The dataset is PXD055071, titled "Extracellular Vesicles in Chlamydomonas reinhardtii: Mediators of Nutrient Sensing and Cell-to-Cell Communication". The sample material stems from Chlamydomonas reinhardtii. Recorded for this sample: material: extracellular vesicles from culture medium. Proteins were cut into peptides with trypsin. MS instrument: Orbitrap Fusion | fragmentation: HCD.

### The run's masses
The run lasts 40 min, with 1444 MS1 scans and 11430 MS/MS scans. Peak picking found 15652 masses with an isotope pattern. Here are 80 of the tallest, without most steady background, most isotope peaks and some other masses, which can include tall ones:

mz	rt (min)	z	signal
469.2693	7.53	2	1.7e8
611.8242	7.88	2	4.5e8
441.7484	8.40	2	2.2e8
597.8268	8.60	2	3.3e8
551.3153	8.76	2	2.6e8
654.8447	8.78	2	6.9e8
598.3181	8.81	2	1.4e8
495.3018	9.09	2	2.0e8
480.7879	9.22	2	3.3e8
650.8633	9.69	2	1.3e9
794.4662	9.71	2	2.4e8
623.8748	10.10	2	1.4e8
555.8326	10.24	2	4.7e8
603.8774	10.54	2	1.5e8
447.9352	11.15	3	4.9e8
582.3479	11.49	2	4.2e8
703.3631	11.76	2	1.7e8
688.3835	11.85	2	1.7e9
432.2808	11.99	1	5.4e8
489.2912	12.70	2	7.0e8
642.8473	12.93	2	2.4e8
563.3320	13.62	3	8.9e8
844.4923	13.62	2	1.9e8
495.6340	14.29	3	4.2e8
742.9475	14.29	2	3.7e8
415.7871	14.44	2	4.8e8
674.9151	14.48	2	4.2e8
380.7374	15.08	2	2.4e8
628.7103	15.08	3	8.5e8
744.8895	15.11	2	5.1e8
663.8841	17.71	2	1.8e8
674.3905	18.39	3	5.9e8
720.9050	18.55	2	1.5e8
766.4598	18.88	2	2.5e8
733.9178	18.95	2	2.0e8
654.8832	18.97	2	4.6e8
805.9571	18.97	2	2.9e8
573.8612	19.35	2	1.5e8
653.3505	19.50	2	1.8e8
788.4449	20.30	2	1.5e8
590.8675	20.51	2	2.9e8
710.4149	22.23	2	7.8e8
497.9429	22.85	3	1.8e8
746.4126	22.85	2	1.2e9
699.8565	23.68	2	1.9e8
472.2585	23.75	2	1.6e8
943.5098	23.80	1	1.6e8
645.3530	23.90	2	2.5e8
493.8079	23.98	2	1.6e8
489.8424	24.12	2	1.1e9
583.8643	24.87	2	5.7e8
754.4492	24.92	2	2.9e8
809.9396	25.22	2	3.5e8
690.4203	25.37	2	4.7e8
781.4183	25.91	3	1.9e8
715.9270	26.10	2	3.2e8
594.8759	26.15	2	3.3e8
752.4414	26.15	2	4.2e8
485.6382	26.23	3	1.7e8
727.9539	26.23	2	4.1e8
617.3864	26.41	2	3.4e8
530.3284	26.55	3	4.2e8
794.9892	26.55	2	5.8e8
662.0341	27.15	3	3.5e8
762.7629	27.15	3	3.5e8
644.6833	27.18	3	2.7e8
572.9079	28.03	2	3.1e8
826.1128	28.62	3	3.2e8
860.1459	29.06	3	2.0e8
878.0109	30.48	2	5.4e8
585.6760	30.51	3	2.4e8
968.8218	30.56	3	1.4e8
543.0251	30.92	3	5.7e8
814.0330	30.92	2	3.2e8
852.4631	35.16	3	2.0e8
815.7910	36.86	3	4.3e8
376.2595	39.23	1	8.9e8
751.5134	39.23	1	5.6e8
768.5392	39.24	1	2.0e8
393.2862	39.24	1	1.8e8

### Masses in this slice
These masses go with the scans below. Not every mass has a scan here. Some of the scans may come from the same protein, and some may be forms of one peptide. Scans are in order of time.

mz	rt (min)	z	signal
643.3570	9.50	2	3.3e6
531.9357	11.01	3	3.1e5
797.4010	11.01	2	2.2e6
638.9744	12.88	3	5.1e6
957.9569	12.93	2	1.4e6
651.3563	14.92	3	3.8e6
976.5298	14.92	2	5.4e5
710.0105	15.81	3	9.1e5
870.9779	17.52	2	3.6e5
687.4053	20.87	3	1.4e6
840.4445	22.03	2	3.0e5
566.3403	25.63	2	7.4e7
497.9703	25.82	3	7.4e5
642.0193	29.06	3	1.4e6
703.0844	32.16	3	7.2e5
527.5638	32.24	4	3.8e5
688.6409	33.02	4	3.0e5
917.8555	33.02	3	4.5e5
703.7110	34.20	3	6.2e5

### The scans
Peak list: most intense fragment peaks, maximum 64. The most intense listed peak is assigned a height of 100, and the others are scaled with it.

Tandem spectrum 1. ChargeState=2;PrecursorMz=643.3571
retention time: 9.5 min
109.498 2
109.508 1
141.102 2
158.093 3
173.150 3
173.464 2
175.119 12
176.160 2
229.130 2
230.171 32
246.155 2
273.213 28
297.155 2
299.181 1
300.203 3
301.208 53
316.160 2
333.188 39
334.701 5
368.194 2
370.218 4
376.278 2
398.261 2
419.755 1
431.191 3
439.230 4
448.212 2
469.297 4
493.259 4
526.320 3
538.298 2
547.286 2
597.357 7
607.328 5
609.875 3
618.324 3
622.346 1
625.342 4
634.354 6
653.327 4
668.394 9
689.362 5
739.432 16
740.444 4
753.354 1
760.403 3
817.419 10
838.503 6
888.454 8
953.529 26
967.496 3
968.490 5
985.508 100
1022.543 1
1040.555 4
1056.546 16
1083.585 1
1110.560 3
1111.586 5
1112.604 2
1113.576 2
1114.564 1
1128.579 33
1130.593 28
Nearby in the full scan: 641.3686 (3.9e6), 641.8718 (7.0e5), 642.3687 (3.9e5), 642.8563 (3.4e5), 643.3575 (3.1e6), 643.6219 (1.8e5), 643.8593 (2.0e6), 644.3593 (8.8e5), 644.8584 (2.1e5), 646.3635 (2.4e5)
Annotation: 175.119 = y1+, 246.155 = y2+, 333.188 = y3+, 448.212 = y4+, 547.286 = y5+, 618.324 = y6+, 689.362 = y7+, 760.403 = y8+, 817.419 = y9+, 888.454 = y10+, 985.508 = y11+, 493.259 = y11++, 301.208 = b1+, 398.261 = b2+, 469.297 = b3+, 526.320 = b4+, 597.357 = b5+, 668.394 = b6+, 739.432 = b7+, 838.503 = b8+, 953.529 = b9+, 1040.555 = b10+, 1111.586 = b11+, 158.093 = y1-NH3+, 229.130 = y2-NH3+, 316.160 = y3-NH3+, 431.191 = y4-NH3+, 967.496 = y11-H2O+, 968.490 = y11-NH3+, 1022.543 = b10-H2O+, 273.213 = a1+, 634.354 = precursor-H2O++, 297.155 = internal-PAGA, 368.194 = internal-PAGAA, 439.230 = internal-PAGAAA, 230.171 = intact tag
Peptide: [TMT6plex]-APAGAAAVDSAR
Confidence: 99%
Next best: none in contention
Protein: 26S proteasome non-ATPase regulatory subunit 2 homolog (CHLRE_16g676197v5, A0A2K3CVU3)

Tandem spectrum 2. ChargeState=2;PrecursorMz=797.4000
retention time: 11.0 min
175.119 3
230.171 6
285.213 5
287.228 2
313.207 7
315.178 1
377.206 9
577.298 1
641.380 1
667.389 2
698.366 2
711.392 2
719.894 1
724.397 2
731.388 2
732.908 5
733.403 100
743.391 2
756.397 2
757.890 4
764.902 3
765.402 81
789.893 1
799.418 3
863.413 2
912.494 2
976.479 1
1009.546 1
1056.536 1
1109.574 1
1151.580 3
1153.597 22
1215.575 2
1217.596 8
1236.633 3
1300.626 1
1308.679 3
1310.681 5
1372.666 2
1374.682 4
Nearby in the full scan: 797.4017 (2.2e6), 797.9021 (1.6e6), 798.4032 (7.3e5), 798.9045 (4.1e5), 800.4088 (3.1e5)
Annotation: 175.119 = y1+, 731.388 = y7+, 976.479 = y10+, 1217.596 = y13+, 377.206 = b1+, 863.413 = b7+, 667.389 = y7-CH4SO+, 912.494 = y10-CH4SO+, 1153.597 = y13-CH4SO+, 698.366 = b6-CH4SO+, 799.418 = b7-CH4SO+, 1009.546 = b9-CH4SO+, 765.402 = precursor-CH4SO++, 230.171 = intact tag
Peptide: [TMT6plex]-M[Oxidation]PGSGSTPLGM[Oxidation]AAR
Confidence: 90%
Next best: none in contention
Protein: Uncharacterized protein (CHLRE_11g482001v5, A0A2K3D8S7)

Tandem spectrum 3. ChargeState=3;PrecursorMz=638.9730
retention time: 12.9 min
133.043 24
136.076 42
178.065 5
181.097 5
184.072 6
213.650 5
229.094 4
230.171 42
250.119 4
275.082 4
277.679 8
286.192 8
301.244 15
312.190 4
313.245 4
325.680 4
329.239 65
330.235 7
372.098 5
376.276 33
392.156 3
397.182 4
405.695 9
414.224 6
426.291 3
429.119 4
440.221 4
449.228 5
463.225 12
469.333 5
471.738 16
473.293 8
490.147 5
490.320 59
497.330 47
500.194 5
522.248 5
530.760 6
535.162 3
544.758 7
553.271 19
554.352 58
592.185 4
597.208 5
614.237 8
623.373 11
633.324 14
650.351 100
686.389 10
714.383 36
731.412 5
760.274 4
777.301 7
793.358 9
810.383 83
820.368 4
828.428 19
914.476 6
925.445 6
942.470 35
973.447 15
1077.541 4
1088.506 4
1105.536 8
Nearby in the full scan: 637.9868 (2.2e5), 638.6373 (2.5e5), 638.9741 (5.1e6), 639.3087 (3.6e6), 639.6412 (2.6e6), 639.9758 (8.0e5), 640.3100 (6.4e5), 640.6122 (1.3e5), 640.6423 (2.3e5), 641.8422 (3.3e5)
Annotation: 376.276 = y1+, 490.320 = y2+, 650.351 = y3+, 325.680 = y3++, 810.383 = y4+, 405.695 = y4++, 973.447 = y5+, 329.239 = b1+, 426.291 = b2+, 497.330 = b3+, 554.352 = b4+, 714.383 = b5+, 828.428 = b6+, 942.470 = b7+, 1105.536 = b8+, 473.293 = y2-NH3+, 633.324 = y3-NH3+, 793.358 = y4-NH3+, 397.182 = y4-NH3++, 925.445 = b7-NH3+, 1088.506 = b8-NH3+, 301.244 = a1+, 469.333 = a3+, 686.389 = a5+, 914.476 = a7+, 1077.541 = a8+, 229.094 = internal-NN, 275.082 = internal-C[Carbamidomethyl]N, 392.156 = internal-NNY, 500.194 = internal-PAGC[Carbamidomethyl]N, 614.237 = internal-PAGC[Carbamidomethyl]NN, 133.043 = imm(C(cam)), 136.076 = imm(Y), 230.171 = intact tag
Peptide: [TMT6plex]-VPAGC[Carbamidomethyl]NNYC[Carbamidomethyl]C[Carbamidomethyl]NK[TMT6plex]
Confidence: 99%
Next best: none in contention
Protein: Pherophorin domain-containing protein (CHLRE_17g717850v5, A0A2K3CQ34)

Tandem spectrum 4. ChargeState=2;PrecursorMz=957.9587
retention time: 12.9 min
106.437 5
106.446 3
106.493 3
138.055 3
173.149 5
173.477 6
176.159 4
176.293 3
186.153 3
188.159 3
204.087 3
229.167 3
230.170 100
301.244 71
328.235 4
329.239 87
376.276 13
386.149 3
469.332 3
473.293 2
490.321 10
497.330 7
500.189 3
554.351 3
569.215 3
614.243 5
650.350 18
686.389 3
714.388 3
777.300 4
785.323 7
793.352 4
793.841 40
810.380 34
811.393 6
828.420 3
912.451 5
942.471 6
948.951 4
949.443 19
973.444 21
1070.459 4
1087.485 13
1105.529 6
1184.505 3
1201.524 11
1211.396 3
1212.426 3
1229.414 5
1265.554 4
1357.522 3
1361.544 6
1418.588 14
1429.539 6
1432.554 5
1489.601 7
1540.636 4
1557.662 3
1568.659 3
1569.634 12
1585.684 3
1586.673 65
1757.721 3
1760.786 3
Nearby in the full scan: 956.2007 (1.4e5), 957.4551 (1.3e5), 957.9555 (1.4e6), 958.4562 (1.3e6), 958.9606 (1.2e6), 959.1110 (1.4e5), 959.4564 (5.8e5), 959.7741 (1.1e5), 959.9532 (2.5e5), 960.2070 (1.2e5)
The same neutral mass as scan 3, in a different charge state and at about the same time. Recurring here: that scan's b6+, b7+, b8+, y1+, y2+, y3+, y4+ and y5+.
Annotation: 376.276 = y1+, 490.321 = y2+, 650.350 = y3+, 810.380 = y4+, 973.444 = y5+, 1087.485 = y6+, 1201.524 = y7+, 1361.544 = y8+, 1418.588 = y9+, 1489.601 = y10+, 1586.673 = y11+, 793.841 = y11++, 329.239 = b1+, 497.330 = b3+, 554.351 = b4+, 714.388 = b5+, 828.420 = b6+, 942.471 = b7+, 1105.529 = b8+, 1265.554 = b9+, 473.293 = y2-NH3+, 793.352 = y4-NH3+, 1070.459 = y6-NH3+, 1184.505 = y7-NH3+, 1569.634 = y11-NH3+, 785.323 = y11-NH3++, 811.393 = b6-NH3+, 301.244 = a1+, 469.332 = a3+, 686.389 = a5+, 948.951 = precursor-H2O++, 949.443 = precursor-NH3++, 386.149 = internal-PAGC[Carbamidomethyl], 500.189 = internal-PAGC[Carbamidomethyl]N, 230.170 = intact tag
Peptide: [TMT6plex]-VPAGC[Carbamidomethyl]NNYC[Carbamidomethyl]C[Carbamidomethyl]NK[TMT6plex]
Confidence: 99%
Next best: none in contention
Protein: Pherophorin domain-containing protein (CHLRE_17g717850v5, A0A2K3CQ34)

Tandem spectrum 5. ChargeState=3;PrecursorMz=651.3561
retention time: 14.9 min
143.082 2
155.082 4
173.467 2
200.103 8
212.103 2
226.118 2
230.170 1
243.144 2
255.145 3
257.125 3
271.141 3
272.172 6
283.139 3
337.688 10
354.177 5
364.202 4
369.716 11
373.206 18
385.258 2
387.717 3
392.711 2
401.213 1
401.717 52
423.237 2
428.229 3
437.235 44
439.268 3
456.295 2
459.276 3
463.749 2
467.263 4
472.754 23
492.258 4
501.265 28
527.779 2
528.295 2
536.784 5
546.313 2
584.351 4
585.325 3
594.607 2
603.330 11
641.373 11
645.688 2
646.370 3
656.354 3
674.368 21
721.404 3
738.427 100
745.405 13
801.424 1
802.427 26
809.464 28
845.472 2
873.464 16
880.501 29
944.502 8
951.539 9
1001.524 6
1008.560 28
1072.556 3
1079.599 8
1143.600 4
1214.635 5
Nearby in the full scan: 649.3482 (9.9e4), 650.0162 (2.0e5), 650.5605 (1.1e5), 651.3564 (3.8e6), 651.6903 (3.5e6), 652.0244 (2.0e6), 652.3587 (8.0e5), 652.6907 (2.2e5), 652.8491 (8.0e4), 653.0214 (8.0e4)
Annotation: 272.172 = y2+, 385.258 = y3+, 456.295 = y4+, 584.351 = y6+, 641.373 = y7+, 738.427 = y8+, 369.716 = y8++, 809.464 = y9+, 880.501 = y10+, 951.539 = y11+, 1008.560 = y12+, 1079.599 = y13+, 459.276 = b3+, 546.313 = b4+, 603.330 = b5+, 674.368 = b6+, 745.405 = b7+, 802.427 = b8+, 873.464 = b9+, 944.502 = b10+, 1001.524 = b11+, 1072.556 = b12+, 1143.600 = b13+, 1214.635 = b14+, 255.145 = y2-NH3+, 439.268 = y4-NH3+, 721.404 = y8-NH3+, 528.295 = b4-H2O+, 585.325 = b5-H2O+, 656.354 = b6-H2O+, 646.370 = a6+, 845.472 = a9+, 143.082 = internal-AA, 155.082 = internal-PG, 200.103 = internal-GAA, 212.103 = internal-PGG, 226.118 = internal-APG, 257.125 = internal-GAAG, 271.141 = internal-AAGA, 283.139 = internal-APGG, 354.177 = internal-PGGAA, 467.263 = internal-PGGAAL, 230.170 = intact tag
Peptide: [TMT6plex]-ASASGAAGAAGAAAPGGAALPR
Confidence: 99%
Next best: none in contention
Protein: Uncharacterized protein (CHLRE_11g482001v5, A0A2K3D8S7)

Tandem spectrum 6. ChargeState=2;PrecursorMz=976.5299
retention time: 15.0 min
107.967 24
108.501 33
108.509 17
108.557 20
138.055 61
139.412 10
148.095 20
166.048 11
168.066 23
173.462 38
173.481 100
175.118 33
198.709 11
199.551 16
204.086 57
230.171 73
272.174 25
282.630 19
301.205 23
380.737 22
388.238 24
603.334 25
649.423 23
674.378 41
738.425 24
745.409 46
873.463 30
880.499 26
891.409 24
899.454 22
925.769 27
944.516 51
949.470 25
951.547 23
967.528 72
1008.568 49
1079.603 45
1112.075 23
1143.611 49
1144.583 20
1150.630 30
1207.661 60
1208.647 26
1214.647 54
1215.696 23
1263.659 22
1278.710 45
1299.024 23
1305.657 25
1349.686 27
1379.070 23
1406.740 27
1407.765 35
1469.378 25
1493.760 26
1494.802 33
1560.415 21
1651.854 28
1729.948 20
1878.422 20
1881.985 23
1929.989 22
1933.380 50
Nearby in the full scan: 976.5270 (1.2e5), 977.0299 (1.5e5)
Same neutral mass as scan 5, at another charge and at about the same time. Shared peaks include scan 5's b13+, b14+, y2+, y8+, y10+, y11+, y12+ and y13+.
Annotation: 175.118 = y1+, 272.174 = y2+, 738.425 = y8+, 880.499 = y10+, 951.547 = y11+, 1008.568 = y12+, 1079.603 = y13+, 1150.630 = y14+, 1207.661 = y15+, 1278.710 = y16+, 1406.740 = y18+, 1493.760 = y19+, 1651.854 = y21+, 301.205 = b1+, 388.238 = b2+, 603.334 = b5+, 674.378 = b6+, 745.409 = b7+, 873.463 = b9+, 944.516 = b10+, 1143.611 = b13+, 1214.647 = b14+, 967.528 = precursor-H2O++, 230.171 = intact tag
Peptide: [TMT6plex]-ASASGAAGAAGAAAPGGAALPR
Confidence: 99%
Next best: none in contention
Protein: Uncharacterized protein (CHLRE_11g482001v5, A0A2K3D8S7)

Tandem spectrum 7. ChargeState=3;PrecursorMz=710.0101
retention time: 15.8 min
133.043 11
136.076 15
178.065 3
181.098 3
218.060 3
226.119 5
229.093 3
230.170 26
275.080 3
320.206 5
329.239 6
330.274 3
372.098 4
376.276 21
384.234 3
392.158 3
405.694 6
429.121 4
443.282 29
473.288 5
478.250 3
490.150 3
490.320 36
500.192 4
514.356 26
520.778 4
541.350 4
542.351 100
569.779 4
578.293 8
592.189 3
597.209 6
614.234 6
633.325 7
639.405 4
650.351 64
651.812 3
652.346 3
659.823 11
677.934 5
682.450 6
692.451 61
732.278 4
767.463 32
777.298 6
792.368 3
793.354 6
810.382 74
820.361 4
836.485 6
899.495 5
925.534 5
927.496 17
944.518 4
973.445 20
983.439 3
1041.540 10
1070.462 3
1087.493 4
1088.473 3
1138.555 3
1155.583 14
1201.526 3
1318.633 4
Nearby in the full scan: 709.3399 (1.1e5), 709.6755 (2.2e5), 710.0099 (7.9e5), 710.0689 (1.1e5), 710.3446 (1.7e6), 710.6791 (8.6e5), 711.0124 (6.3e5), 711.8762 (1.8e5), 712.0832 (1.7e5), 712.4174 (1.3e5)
Relative to scan 4, the neutral mass is about 213.11 Da heavier. Shared peaks include scan 4's b1+, y1+, y2+, y3+, y4+, y5+, y6+ and y7+. Moved by the same mass: scan 4's b4+ to 767.463 (b6+ here), b5+ to 927.496 (b7+ here), b6+ to 1041.540 (b8+ here), b7+ to 1155.583 (b9+ here), b8+ to 1318.633 (b10+ here).
Annotation: 376.276 = y1+, 490.320 = y2+, 650.351 = y3+, 810.382 = y4+, 405.694 = y4++, 973.445 = y5+, 1087.493 = y6+, 1201.526 = y7+, 329.239 = b1+, 443.282 = b2+, 542.351 = b3+, 639.405 = b4+, 767.463 = b6+, 927.496 = b7+, 1041.540 = b8+, 1155.583 = b9+, 1318.633 = b10+, 473.288 = y2-NH3+, 633.325 = y3-NH3+, 792.368 = y4-H2O+, 793.354 = y4-NH3+, 1070.462 = y6-NH3+, 1138.555 = b9-NH3+, 514.356 = a3+, 899.495 = a7+, 218.060 = internal-GC[Carbamidomethyl], 226.119 = internal-PAG, 229.093 = internal-NN, 275.080 = internal-C[Carbamidomethyl]N, 392.158 = internal-NNY, 500.192 = internal-PAGC[Carbamidomethyl]N, 614.234 = internal-PAGC[Carbamidomethyl]NN, 133.043 = imm(C(cam)), 136.076 = imm(Y), 230.170 = intact tag
Peptide: [TMT6plex]-VNVPAGC[Carbamidomethyl]NNYC[Carbamidomethyl]C[Carbamidomethyl]NK[TMT6plex]
Confidence: 99%
Next best: none in contention
Protein: Pherophorin domain-containing protein (CHLRE_17g717850v5, A0A2K3CQ34)

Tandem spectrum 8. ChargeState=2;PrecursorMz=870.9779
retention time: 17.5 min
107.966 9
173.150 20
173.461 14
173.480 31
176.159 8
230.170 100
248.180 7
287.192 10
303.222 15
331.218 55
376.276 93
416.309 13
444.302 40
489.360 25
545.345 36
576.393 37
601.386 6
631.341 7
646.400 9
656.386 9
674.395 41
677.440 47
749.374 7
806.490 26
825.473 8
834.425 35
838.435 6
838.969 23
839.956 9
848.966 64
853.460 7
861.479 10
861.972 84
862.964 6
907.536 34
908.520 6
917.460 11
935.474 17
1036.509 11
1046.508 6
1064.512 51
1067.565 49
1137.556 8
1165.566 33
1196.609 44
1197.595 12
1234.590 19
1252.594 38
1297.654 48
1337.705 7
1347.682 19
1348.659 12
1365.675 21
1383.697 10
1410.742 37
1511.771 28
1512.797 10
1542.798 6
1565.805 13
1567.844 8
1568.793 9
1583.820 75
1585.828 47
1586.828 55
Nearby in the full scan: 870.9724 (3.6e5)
Annotation: 376.276 = y1+, 489.360 = y2+, 576.393 = y3+, 677.440 = y4+, 806.490 = y5+, 907.536 = y6+, 1067.565 = y7+, 1196.609 = y8+, 1297.654 = y9+, 1410.742 = y10+, 331.218 = b1+, 444.302 = b2+, 545.345 = b3+, 674.395 = b4+, 834.425 = b5+, 935.474 = b6+, 1064.512 = b7+, 1165.566 = b8+, 1252.594 = b9+, 1365.675 = b10+, 656.386 = b4-H2O+, 917.460 = b6-H2O+, 1046.508 = b7-H2O+, 1234.590 = b9-H2O+, 1347.682 = b10-H2O+, 303.222 = a1+, 416.309 = a2+, 646.400 = a4+, 861.972 = precursor-H2O++, 230.170 = intact tag
Peptide: [TMT6plex]-TLTEC[Carbamidomethyl]TETSIK[TMT6plex]
Confidence: 99%
Next best: none in contention
Protein: Pherophorin domain-containing protein (CHLRE_17g717850v5, A0A2K3CQ34)

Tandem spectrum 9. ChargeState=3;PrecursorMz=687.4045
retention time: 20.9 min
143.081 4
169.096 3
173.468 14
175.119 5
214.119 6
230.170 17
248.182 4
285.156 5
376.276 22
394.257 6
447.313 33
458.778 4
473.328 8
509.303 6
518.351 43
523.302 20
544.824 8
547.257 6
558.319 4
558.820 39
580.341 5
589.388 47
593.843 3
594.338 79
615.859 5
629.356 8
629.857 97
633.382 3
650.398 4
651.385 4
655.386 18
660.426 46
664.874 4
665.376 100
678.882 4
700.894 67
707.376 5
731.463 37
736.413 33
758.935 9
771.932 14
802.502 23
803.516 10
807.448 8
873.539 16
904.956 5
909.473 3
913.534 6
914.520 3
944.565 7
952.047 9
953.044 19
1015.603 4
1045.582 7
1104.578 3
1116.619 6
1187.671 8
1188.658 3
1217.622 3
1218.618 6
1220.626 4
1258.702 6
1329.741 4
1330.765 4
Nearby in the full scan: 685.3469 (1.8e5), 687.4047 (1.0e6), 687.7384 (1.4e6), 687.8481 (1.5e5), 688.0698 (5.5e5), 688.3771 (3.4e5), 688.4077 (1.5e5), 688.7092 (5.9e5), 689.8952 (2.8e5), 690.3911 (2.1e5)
Annotation: 376.276 = y1+, 447.313 = y2+, 518.351 = y3+, 589.388 = y4+, 660.426 = y5+, 731.463 = y6+, 802.502 = y7+, 873.539 = y8+, 1015.603 = y10+, 394.257 = b3++, 458.778 = b4++, 523.302 = b5++, 558.820 = b6++, 1187.671 = b7+, 594.338 = b7++, 1258.702 = b8+, 629.857 = b8++, 1329.741 = b9+, 665.376 = b9++, 700.894 = b10++, 736.413 = b11++, 771.932 = b12++, 807.448 = b13++, 143.081 = internal-AA, 214.119 = internal-AAA, 285.156 = internal-AAAA, 230.170 = intact tag
Peptide: [TMT6plex]-K[TMT6plex]AEEEAAAAAAAAAK[TMT6plex]
Confidence: 99%
Next best: none in contention
Protein: Uncharacterized protein (CHLRE_11g482001v5, A0A2K3D8S7)

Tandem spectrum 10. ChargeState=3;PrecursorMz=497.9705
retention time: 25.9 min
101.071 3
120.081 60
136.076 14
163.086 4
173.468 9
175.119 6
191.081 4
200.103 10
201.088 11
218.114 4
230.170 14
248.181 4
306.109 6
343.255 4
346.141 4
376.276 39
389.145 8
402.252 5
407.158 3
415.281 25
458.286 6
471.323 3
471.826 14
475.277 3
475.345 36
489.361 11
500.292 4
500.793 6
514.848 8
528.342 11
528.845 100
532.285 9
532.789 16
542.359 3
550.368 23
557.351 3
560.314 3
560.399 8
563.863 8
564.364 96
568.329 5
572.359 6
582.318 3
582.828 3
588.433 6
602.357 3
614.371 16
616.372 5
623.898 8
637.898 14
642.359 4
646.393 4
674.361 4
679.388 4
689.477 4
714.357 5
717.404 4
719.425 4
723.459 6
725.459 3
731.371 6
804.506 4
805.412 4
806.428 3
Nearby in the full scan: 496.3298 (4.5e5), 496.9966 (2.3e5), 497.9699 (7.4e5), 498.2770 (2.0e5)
Annotation: 218.114 = y2+, 415.281 = b3++, 471.826 = b4++, 528.845 = b5++, 564.364 = b6++, 637.898 = b7++, 200.103 = y2-H2O+, 201.088 = y2-NH3+, 101.071 = imm(Q), 120.081 = imm(F), 230.170 = intact tag
Peptide: [TMT6plex]-K[TMT6plex]IEINAFQA
Confidence: 95%
Next best: none in contention
Protein: Pherophorin domain-containing protein (CHLRE_17g717850v5, A0A2K3CQ34)

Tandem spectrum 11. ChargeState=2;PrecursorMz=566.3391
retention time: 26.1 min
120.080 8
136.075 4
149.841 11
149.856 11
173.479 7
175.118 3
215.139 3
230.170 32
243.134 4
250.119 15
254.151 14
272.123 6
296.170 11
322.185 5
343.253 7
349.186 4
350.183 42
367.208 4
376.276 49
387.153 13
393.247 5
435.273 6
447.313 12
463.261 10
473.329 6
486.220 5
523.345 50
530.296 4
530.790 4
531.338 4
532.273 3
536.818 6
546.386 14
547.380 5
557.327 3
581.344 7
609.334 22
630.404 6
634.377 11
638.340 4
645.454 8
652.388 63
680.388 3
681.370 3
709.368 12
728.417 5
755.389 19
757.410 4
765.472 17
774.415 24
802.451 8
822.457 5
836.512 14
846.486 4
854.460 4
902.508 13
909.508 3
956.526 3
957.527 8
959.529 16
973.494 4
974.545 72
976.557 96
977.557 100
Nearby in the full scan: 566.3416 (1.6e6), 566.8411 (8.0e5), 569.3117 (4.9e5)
Annotation: no ion series assigned
Peptide: no peptide assigned

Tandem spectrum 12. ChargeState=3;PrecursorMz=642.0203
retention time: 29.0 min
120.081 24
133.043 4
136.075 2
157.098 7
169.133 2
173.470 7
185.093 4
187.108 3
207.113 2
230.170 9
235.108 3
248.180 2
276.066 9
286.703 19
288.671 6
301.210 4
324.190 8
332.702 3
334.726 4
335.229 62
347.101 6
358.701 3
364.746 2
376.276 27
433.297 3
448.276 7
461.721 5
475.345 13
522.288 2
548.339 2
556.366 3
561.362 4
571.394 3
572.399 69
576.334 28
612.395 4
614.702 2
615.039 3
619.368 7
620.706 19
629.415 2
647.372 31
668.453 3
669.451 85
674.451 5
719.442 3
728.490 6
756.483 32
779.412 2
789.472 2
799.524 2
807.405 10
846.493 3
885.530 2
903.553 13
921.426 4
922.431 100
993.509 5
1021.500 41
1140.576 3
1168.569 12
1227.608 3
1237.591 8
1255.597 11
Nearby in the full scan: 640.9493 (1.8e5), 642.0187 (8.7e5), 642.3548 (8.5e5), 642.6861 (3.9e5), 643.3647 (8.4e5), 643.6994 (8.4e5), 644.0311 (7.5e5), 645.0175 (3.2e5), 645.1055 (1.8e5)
Annotation: 376.276 = y1+, 475.345 = y2+, 572.399 = y3+, 286.703 = y3++, 669.451 = y4+, 335.229 = y4++, 756.483 = y5+, 903.553 = y6+, 301.210 = b1+, 448.276 = b2+, 576.334 = b3+, 647.372 = b4+, 807.405 = b5+, 922.431 = b6+, 1021.500 = b7+, 1168.569 = b8+, 1255.597 = b9+, 1237.591 = b9-H2O+, 548.339 = a3+, 779.412 = a5+, 993.509 = a7+, 1140.576 = a8+, 1227.608 = a9+, 157.098 = internal-SP-CO, 185.093 = internal-SP, 207.113 = internal-FS-CO, 235.108 = internal-FS, 276.066 = internal-C[Carbamidomethyl]D, 347.101 = internal-AC[Carbamidomethyl]D, 120.081 = imm(F), 133.043 = imm(C(cam)), 230.170 = intact tag
Peptide: [TMT6plex]-AFQAC[Carbamidomethyl]DVFSPPVK[TMT6plex]
Confidence: 99%
Next best: none in contention
Protein: Pherophorin domain-containing protein (CHLRE_17g717850v5, A0A2K3CQ34)

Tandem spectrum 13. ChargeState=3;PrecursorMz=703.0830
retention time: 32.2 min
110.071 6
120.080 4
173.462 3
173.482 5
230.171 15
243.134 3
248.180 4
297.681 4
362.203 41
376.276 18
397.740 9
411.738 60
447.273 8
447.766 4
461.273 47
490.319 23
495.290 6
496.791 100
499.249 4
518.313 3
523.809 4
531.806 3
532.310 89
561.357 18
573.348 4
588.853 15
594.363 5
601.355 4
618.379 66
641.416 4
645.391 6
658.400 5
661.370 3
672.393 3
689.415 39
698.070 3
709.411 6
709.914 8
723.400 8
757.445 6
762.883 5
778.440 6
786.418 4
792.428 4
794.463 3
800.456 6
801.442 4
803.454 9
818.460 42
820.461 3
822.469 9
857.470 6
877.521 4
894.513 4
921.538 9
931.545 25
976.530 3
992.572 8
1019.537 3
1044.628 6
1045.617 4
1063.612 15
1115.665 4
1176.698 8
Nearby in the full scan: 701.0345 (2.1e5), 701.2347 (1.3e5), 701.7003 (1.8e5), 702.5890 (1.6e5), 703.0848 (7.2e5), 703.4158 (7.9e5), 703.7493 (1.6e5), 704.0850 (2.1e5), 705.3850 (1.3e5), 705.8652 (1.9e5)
Annotation: 376.276 = y1+, 490.319 = y2+, 561.357 = y3+, 618.379 = y4+, 689.415 = y5+, 818.460 = y6+, 931.545 = y7+, 1044.628 = y8+, 1115.665 = y9+, 757.445 = y13++, 495.290 = b3+, 594.363 = b4+, 297.681 = b4++, 723.400 = b5+, 362.203 = b5++, 822.469 = b6+, 411.738 = b6++, 921.538 = b7+, 461.273 = b7++, 992.572 = b8+, 496.791 = b8++, 1063.612 = b9+, 532.310 = b9++, 1176.698 = b10+, 588.853 = b10++, 645.391 = b11++, 709.914 = b12++, 601.355 = y4-NH3+, 672.393 = y5-NH3+, 800.456 = y6-H2O+, 243.134 = internal-LE, 110.071 = imm(H), 230.171 = intact tag
Peptide: [TMT6plex]-AGHVEVVAALLEAGANK[TMT6plex]
Confidence: 99%
Next best: none in contention
Protein: Uncharacterized protein (CHLRE_11g482001v5, A0A2K3D8S7)

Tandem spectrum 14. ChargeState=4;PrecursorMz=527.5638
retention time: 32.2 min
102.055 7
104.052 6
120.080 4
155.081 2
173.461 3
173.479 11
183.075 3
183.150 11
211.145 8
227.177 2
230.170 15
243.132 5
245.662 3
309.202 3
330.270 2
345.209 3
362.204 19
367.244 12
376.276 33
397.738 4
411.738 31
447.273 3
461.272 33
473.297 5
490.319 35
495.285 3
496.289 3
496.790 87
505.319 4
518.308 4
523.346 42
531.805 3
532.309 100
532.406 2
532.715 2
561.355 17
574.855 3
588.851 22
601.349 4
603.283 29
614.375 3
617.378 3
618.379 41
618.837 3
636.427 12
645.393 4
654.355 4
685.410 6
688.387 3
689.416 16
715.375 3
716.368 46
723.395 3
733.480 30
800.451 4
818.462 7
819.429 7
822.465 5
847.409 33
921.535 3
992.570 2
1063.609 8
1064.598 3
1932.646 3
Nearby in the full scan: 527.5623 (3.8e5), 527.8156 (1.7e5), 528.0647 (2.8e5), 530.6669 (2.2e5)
Same neutral mass as scan 13, in a different charge state and at about the same time. The peaks in common include that scan's b10++, b11++, y1+, y2+, y3+, y4+, y5+ and y6+.
Annotation: 376.276 = y1+, 490.319 = y2+, 245.662 = y2++, 561.355 = y3+, 618.379 = y4+, 689.416 = y5+, 345.209 = y5++, 818.462 = y6+, 495.285 = b3+, 723.395 = b5+, 362.204 = b5++, 822.465 = b6+, 411.738 = b6++, 921.535 = b7+, 461.272 = b7++, 992.570 = b8+, 496.790 = b8++, 1063.609 = b9+, 532.309 = b9++, 588.851 = b10++, 645.393 = b11++, 473.297 = y2-NH3+, 601.349 = y4-NH3+, 800.451 = y6-H2O+, 227.177 = internal-LL, 243.132 = internal-LE, 102.055 = imm(E), 230.170 = intact tag
Peptide: [TMT6plex]-AGHVEVVAALLEAGANK[TMT6plex]
Confidence: 99%
Next best: none in contention
Protein: Uncharacterized protein (CHLRE_11g482001v5, A0A2K3D8S7)

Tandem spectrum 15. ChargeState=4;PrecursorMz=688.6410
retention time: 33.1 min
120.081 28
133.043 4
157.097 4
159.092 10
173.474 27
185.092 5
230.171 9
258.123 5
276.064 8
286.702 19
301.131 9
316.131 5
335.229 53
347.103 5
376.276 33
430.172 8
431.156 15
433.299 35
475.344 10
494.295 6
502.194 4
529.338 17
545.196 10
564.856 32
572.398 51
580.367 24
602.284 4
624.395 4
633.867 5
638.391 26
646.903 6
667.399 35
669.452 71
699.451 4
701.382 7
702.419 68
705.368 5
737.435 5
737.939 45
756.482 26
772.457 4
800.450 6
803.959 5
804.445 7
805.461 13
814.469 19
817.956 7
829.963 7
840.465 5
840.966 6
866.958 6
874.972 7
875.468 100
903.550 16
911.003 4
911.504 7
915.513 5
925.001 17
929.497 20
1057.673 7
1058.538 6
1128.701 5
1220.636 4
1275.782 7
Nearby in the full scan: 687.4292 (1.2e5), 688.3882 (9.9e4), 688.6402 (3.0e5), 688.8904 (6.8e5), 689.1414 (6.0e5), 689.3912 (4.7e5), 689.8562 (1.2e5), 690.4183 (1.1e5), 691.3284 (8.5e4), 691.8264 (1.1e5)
Relative to scan 12, the neutral mass is about 827.50 Da heavier. Shared peaks include scan 12's y1+, y2+, y3+, y3++, y4+, y4++, y5+ and y6+. Shifted by that mass: scan 12's b1+ to 1128.701 (b6+ here), b2+ to 1275.782 (b7+ here).
Annotation: 376.276 = y1+, 475.344 = y2+, 572.398 = y3+, 286.702 = y3++, 669.452 = y4+, 335.229 = y4++, 756.482 = y5+, 903.550 = y6+, 1057.673 = b5+, 529.338 = b5++, 1128.701 = b6+, 564.856 = b6++, 1275.782 = b7+, 638.391 = b7++, 702.419 = b8++, 737.939 = b9++, 817.956 = b10++, 875.468 = b11++, 925.001 = b12++, 866.958 = b11-NH3++, 157.097 = internal-SP-CO, 185.092 = internal-SP, 276.064 = internal-C[Carbamidomethyl]D, 347.103 = internal-AC[Carbamidomethyl]D, 120.081 = imm(F), 133.043 = imm(C(cam)), 230.171 = intact tag
Peptide: [TMT6plex]-K[TMT6plex]IEIN[Deamidated]AFQAC[Carbamidomethyl]DVFSPPVK[TMT6plex]
Confidence: 95%
Next best: none in contention
Protein: Pherophorin domain-containing protein (CHLRE_17g717850v5, A0A2K3CQ34)

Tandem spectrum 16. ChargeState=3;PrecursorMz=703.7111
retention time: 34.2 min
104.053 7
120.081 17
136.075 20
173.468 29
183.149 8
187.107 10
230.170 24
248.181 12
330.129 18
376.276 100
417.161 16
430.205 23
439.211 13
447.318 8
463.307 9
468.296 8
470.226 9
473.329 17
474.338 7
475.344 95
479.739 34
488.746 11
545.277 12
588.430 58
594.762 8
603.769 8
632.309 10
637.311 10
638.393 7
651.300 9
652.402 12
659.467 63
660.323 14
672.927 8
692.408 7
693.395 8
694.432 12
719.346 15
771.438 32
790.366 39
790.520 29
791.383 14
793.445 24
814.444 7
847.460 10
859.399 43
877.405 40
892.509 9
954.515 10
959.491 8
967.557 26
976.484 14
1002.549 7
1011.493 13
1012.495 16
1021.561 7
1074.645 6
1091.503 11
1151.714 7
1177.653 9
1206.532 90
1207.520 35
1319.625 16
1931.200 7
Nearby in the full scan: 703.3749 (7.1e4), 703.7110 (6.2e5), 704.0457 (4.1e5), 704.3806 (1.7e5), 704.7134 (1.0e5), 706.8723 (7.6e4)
Annotation: 376.276 = y1+, 475.344 = y2+, 588.430 = y3+, 659.467 = y4+, 790.520 = y5+, 545.277 = b3+, 632.309 = b4+, 719.346 = b5+, 790.366 = b6+, 877.405 = b7+, 976.484 = b8+, 1091.503 = b9+, 1206.532 = b10+, 1319.625 = b11+, 859.399 = b7-H2O+, 187.107 = internal-SV, 330.129 = internal-VDD, 417.161 = internal-SVDD, 104.053 = imm(M), 230.170 = intact tag
Peptide: [TMT6plex]-EADSSASVDDLMALVK[TMT6plex]
Confidence: 99%
Next best: none in contention
Protein: 26S proteasome non-ATPase regulatory subunit 2 homolog (CHLRE_16g676197v5, A0A2K3CVU3)

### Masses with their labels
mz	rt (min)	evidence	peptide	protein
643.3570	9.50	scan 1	[TMT6plex]-APAGAAAVDSAR	26S proteasome non-ATPase regulatory subunit 2 homolog (A0A2K3CVU3)
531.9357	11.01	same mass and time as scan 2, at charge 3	[TMT6plex]-M[Oxidation]PGSGSTPLGM[Oxidation]AAR	Uncharacterized protein (A0A2K3D8S7)
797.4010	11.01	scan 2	[TMT6plex]-M[Oxidation]PGSGSTPLGM[Oxidation]AAR	Uncharacterized protein (A0A2K3D8S7)
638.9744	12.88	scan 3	[TMT6plex]-VPAGC[Carbamidomethyl]NNYC[Carbamidomethyl]C[Carbamidomethyl]NK[TMT6plex]	Pherophorin domain-containing protein (A0A2K3CQ34)
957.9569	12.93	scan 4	[TMT6plex]-VPAGC[Carbamidomethyl]NNYC[Carbamidomethyl]C[Carbamidomethyl]NK[TMT6plex]	Pherophorin domain-containing protein (A0A2K3CQ34)
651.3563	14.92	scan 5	[TMT6plex]-ASASGAAGAAGAAAPGGAALPR	Uncharacterized protein (A0A2K3D8S7)
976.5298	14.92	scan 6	[TMT6plex]-ASASGAAGAAGAAAPGGAALPR	Uncharacterized protein (A0A2K3D8S7)
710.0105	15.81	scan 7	[TMT6plex]-VNVPAGC[Carbamidomethyl]NNYC[Carbamidomethyl]C[Carbamidomethyl]NK[TMT6plex]	Pherophorin domain-containing protein (A0A2K3CQ34)
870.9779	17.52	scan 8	[TMT6plex]-TLTEC[Carbamidomethyl]TETSIK[TMT6plex]	Pherophorin domain-containing protein (A0A2K3CQ34)
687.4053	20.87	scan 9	[TMT6plex]-K[TMT6plex]AEEEAAAAAAAAAK[TMT6plex]	Uncharacterized protein (A0A2K3D8S7)
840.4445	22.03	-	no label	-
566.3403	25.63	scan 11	no label	-
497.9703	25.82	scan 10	[TMT6plex]-K[TMT6plex]IEINAFQA	Pherophorin domain-containing protein (A0A2K3CQ34)
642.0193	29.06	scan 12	[TMT6plex]-AFQAC[Carbamidomethyl]DVFSPPVK[TMT6plex]	Pherophorin domain-containing protein (A0A2K3CQ34)
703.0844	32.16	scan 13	[TMT6plex]-AGHVEVVAALLEAGANK[TMT6plex]	Uncharacterized protein (A0A2K3D8S7)
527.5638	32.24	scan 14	[TMT6plex]-AGHVEVVAALLEAGANK[TMT6plex]	Uncharacterized protein (A0A2K3D8S7)
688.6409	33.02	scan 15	[TMT6plex]-K[TMT6plex]IEIN[Deamidated]AFQAC[Carbamidomethyl]DVFSPPVK[TMT6plex]	Pherophorin domain-containing protein (A0A2K3CQ34)
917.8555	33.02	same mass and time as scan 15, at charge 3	[TMT6plex]-K[TMT6plex]IEIN[Deamidated]AFQAC[Carbamidomethyl]DVFSPPVK[TMT6plex]	Pherophorin domain-containing protein (A0A2K3CQ34)
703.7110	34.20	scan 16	[TMT6plex]-EADSSASVDDLMALVK[TMT6plex]	26S proteasome non-ATPase regulatory subunit 2 homolog (A0A2K3CVU3)

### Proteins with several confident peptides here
- Scans 1 and 16: 2 peptides of 26S proteasome non-ATPase regulatory subunit 2 homolog (CHLRE_16g676197v5, A0A2K3CVU3). These scans cover residues 163-178 and 353-364 of its 900 residues.
- Scans 2, 5, 6, 9, 13 and 14: 4 peptides of Uncharacterized protein (CHLRE_11g482001v5, A0A2K3D8S7). These scans cover residues 109-123, 452-473, 915-928 and 962-978 of its 1101 residues.
- Scans 3, 4, 7, 8, 10, 12 and 15: 6 peptides of Pherophorin domain-containing protein (CHLRE_17g717850v5, A0A2K3CQ34). These scans cover residues 65-78, 83-100 and 360-370 of its 603 residues.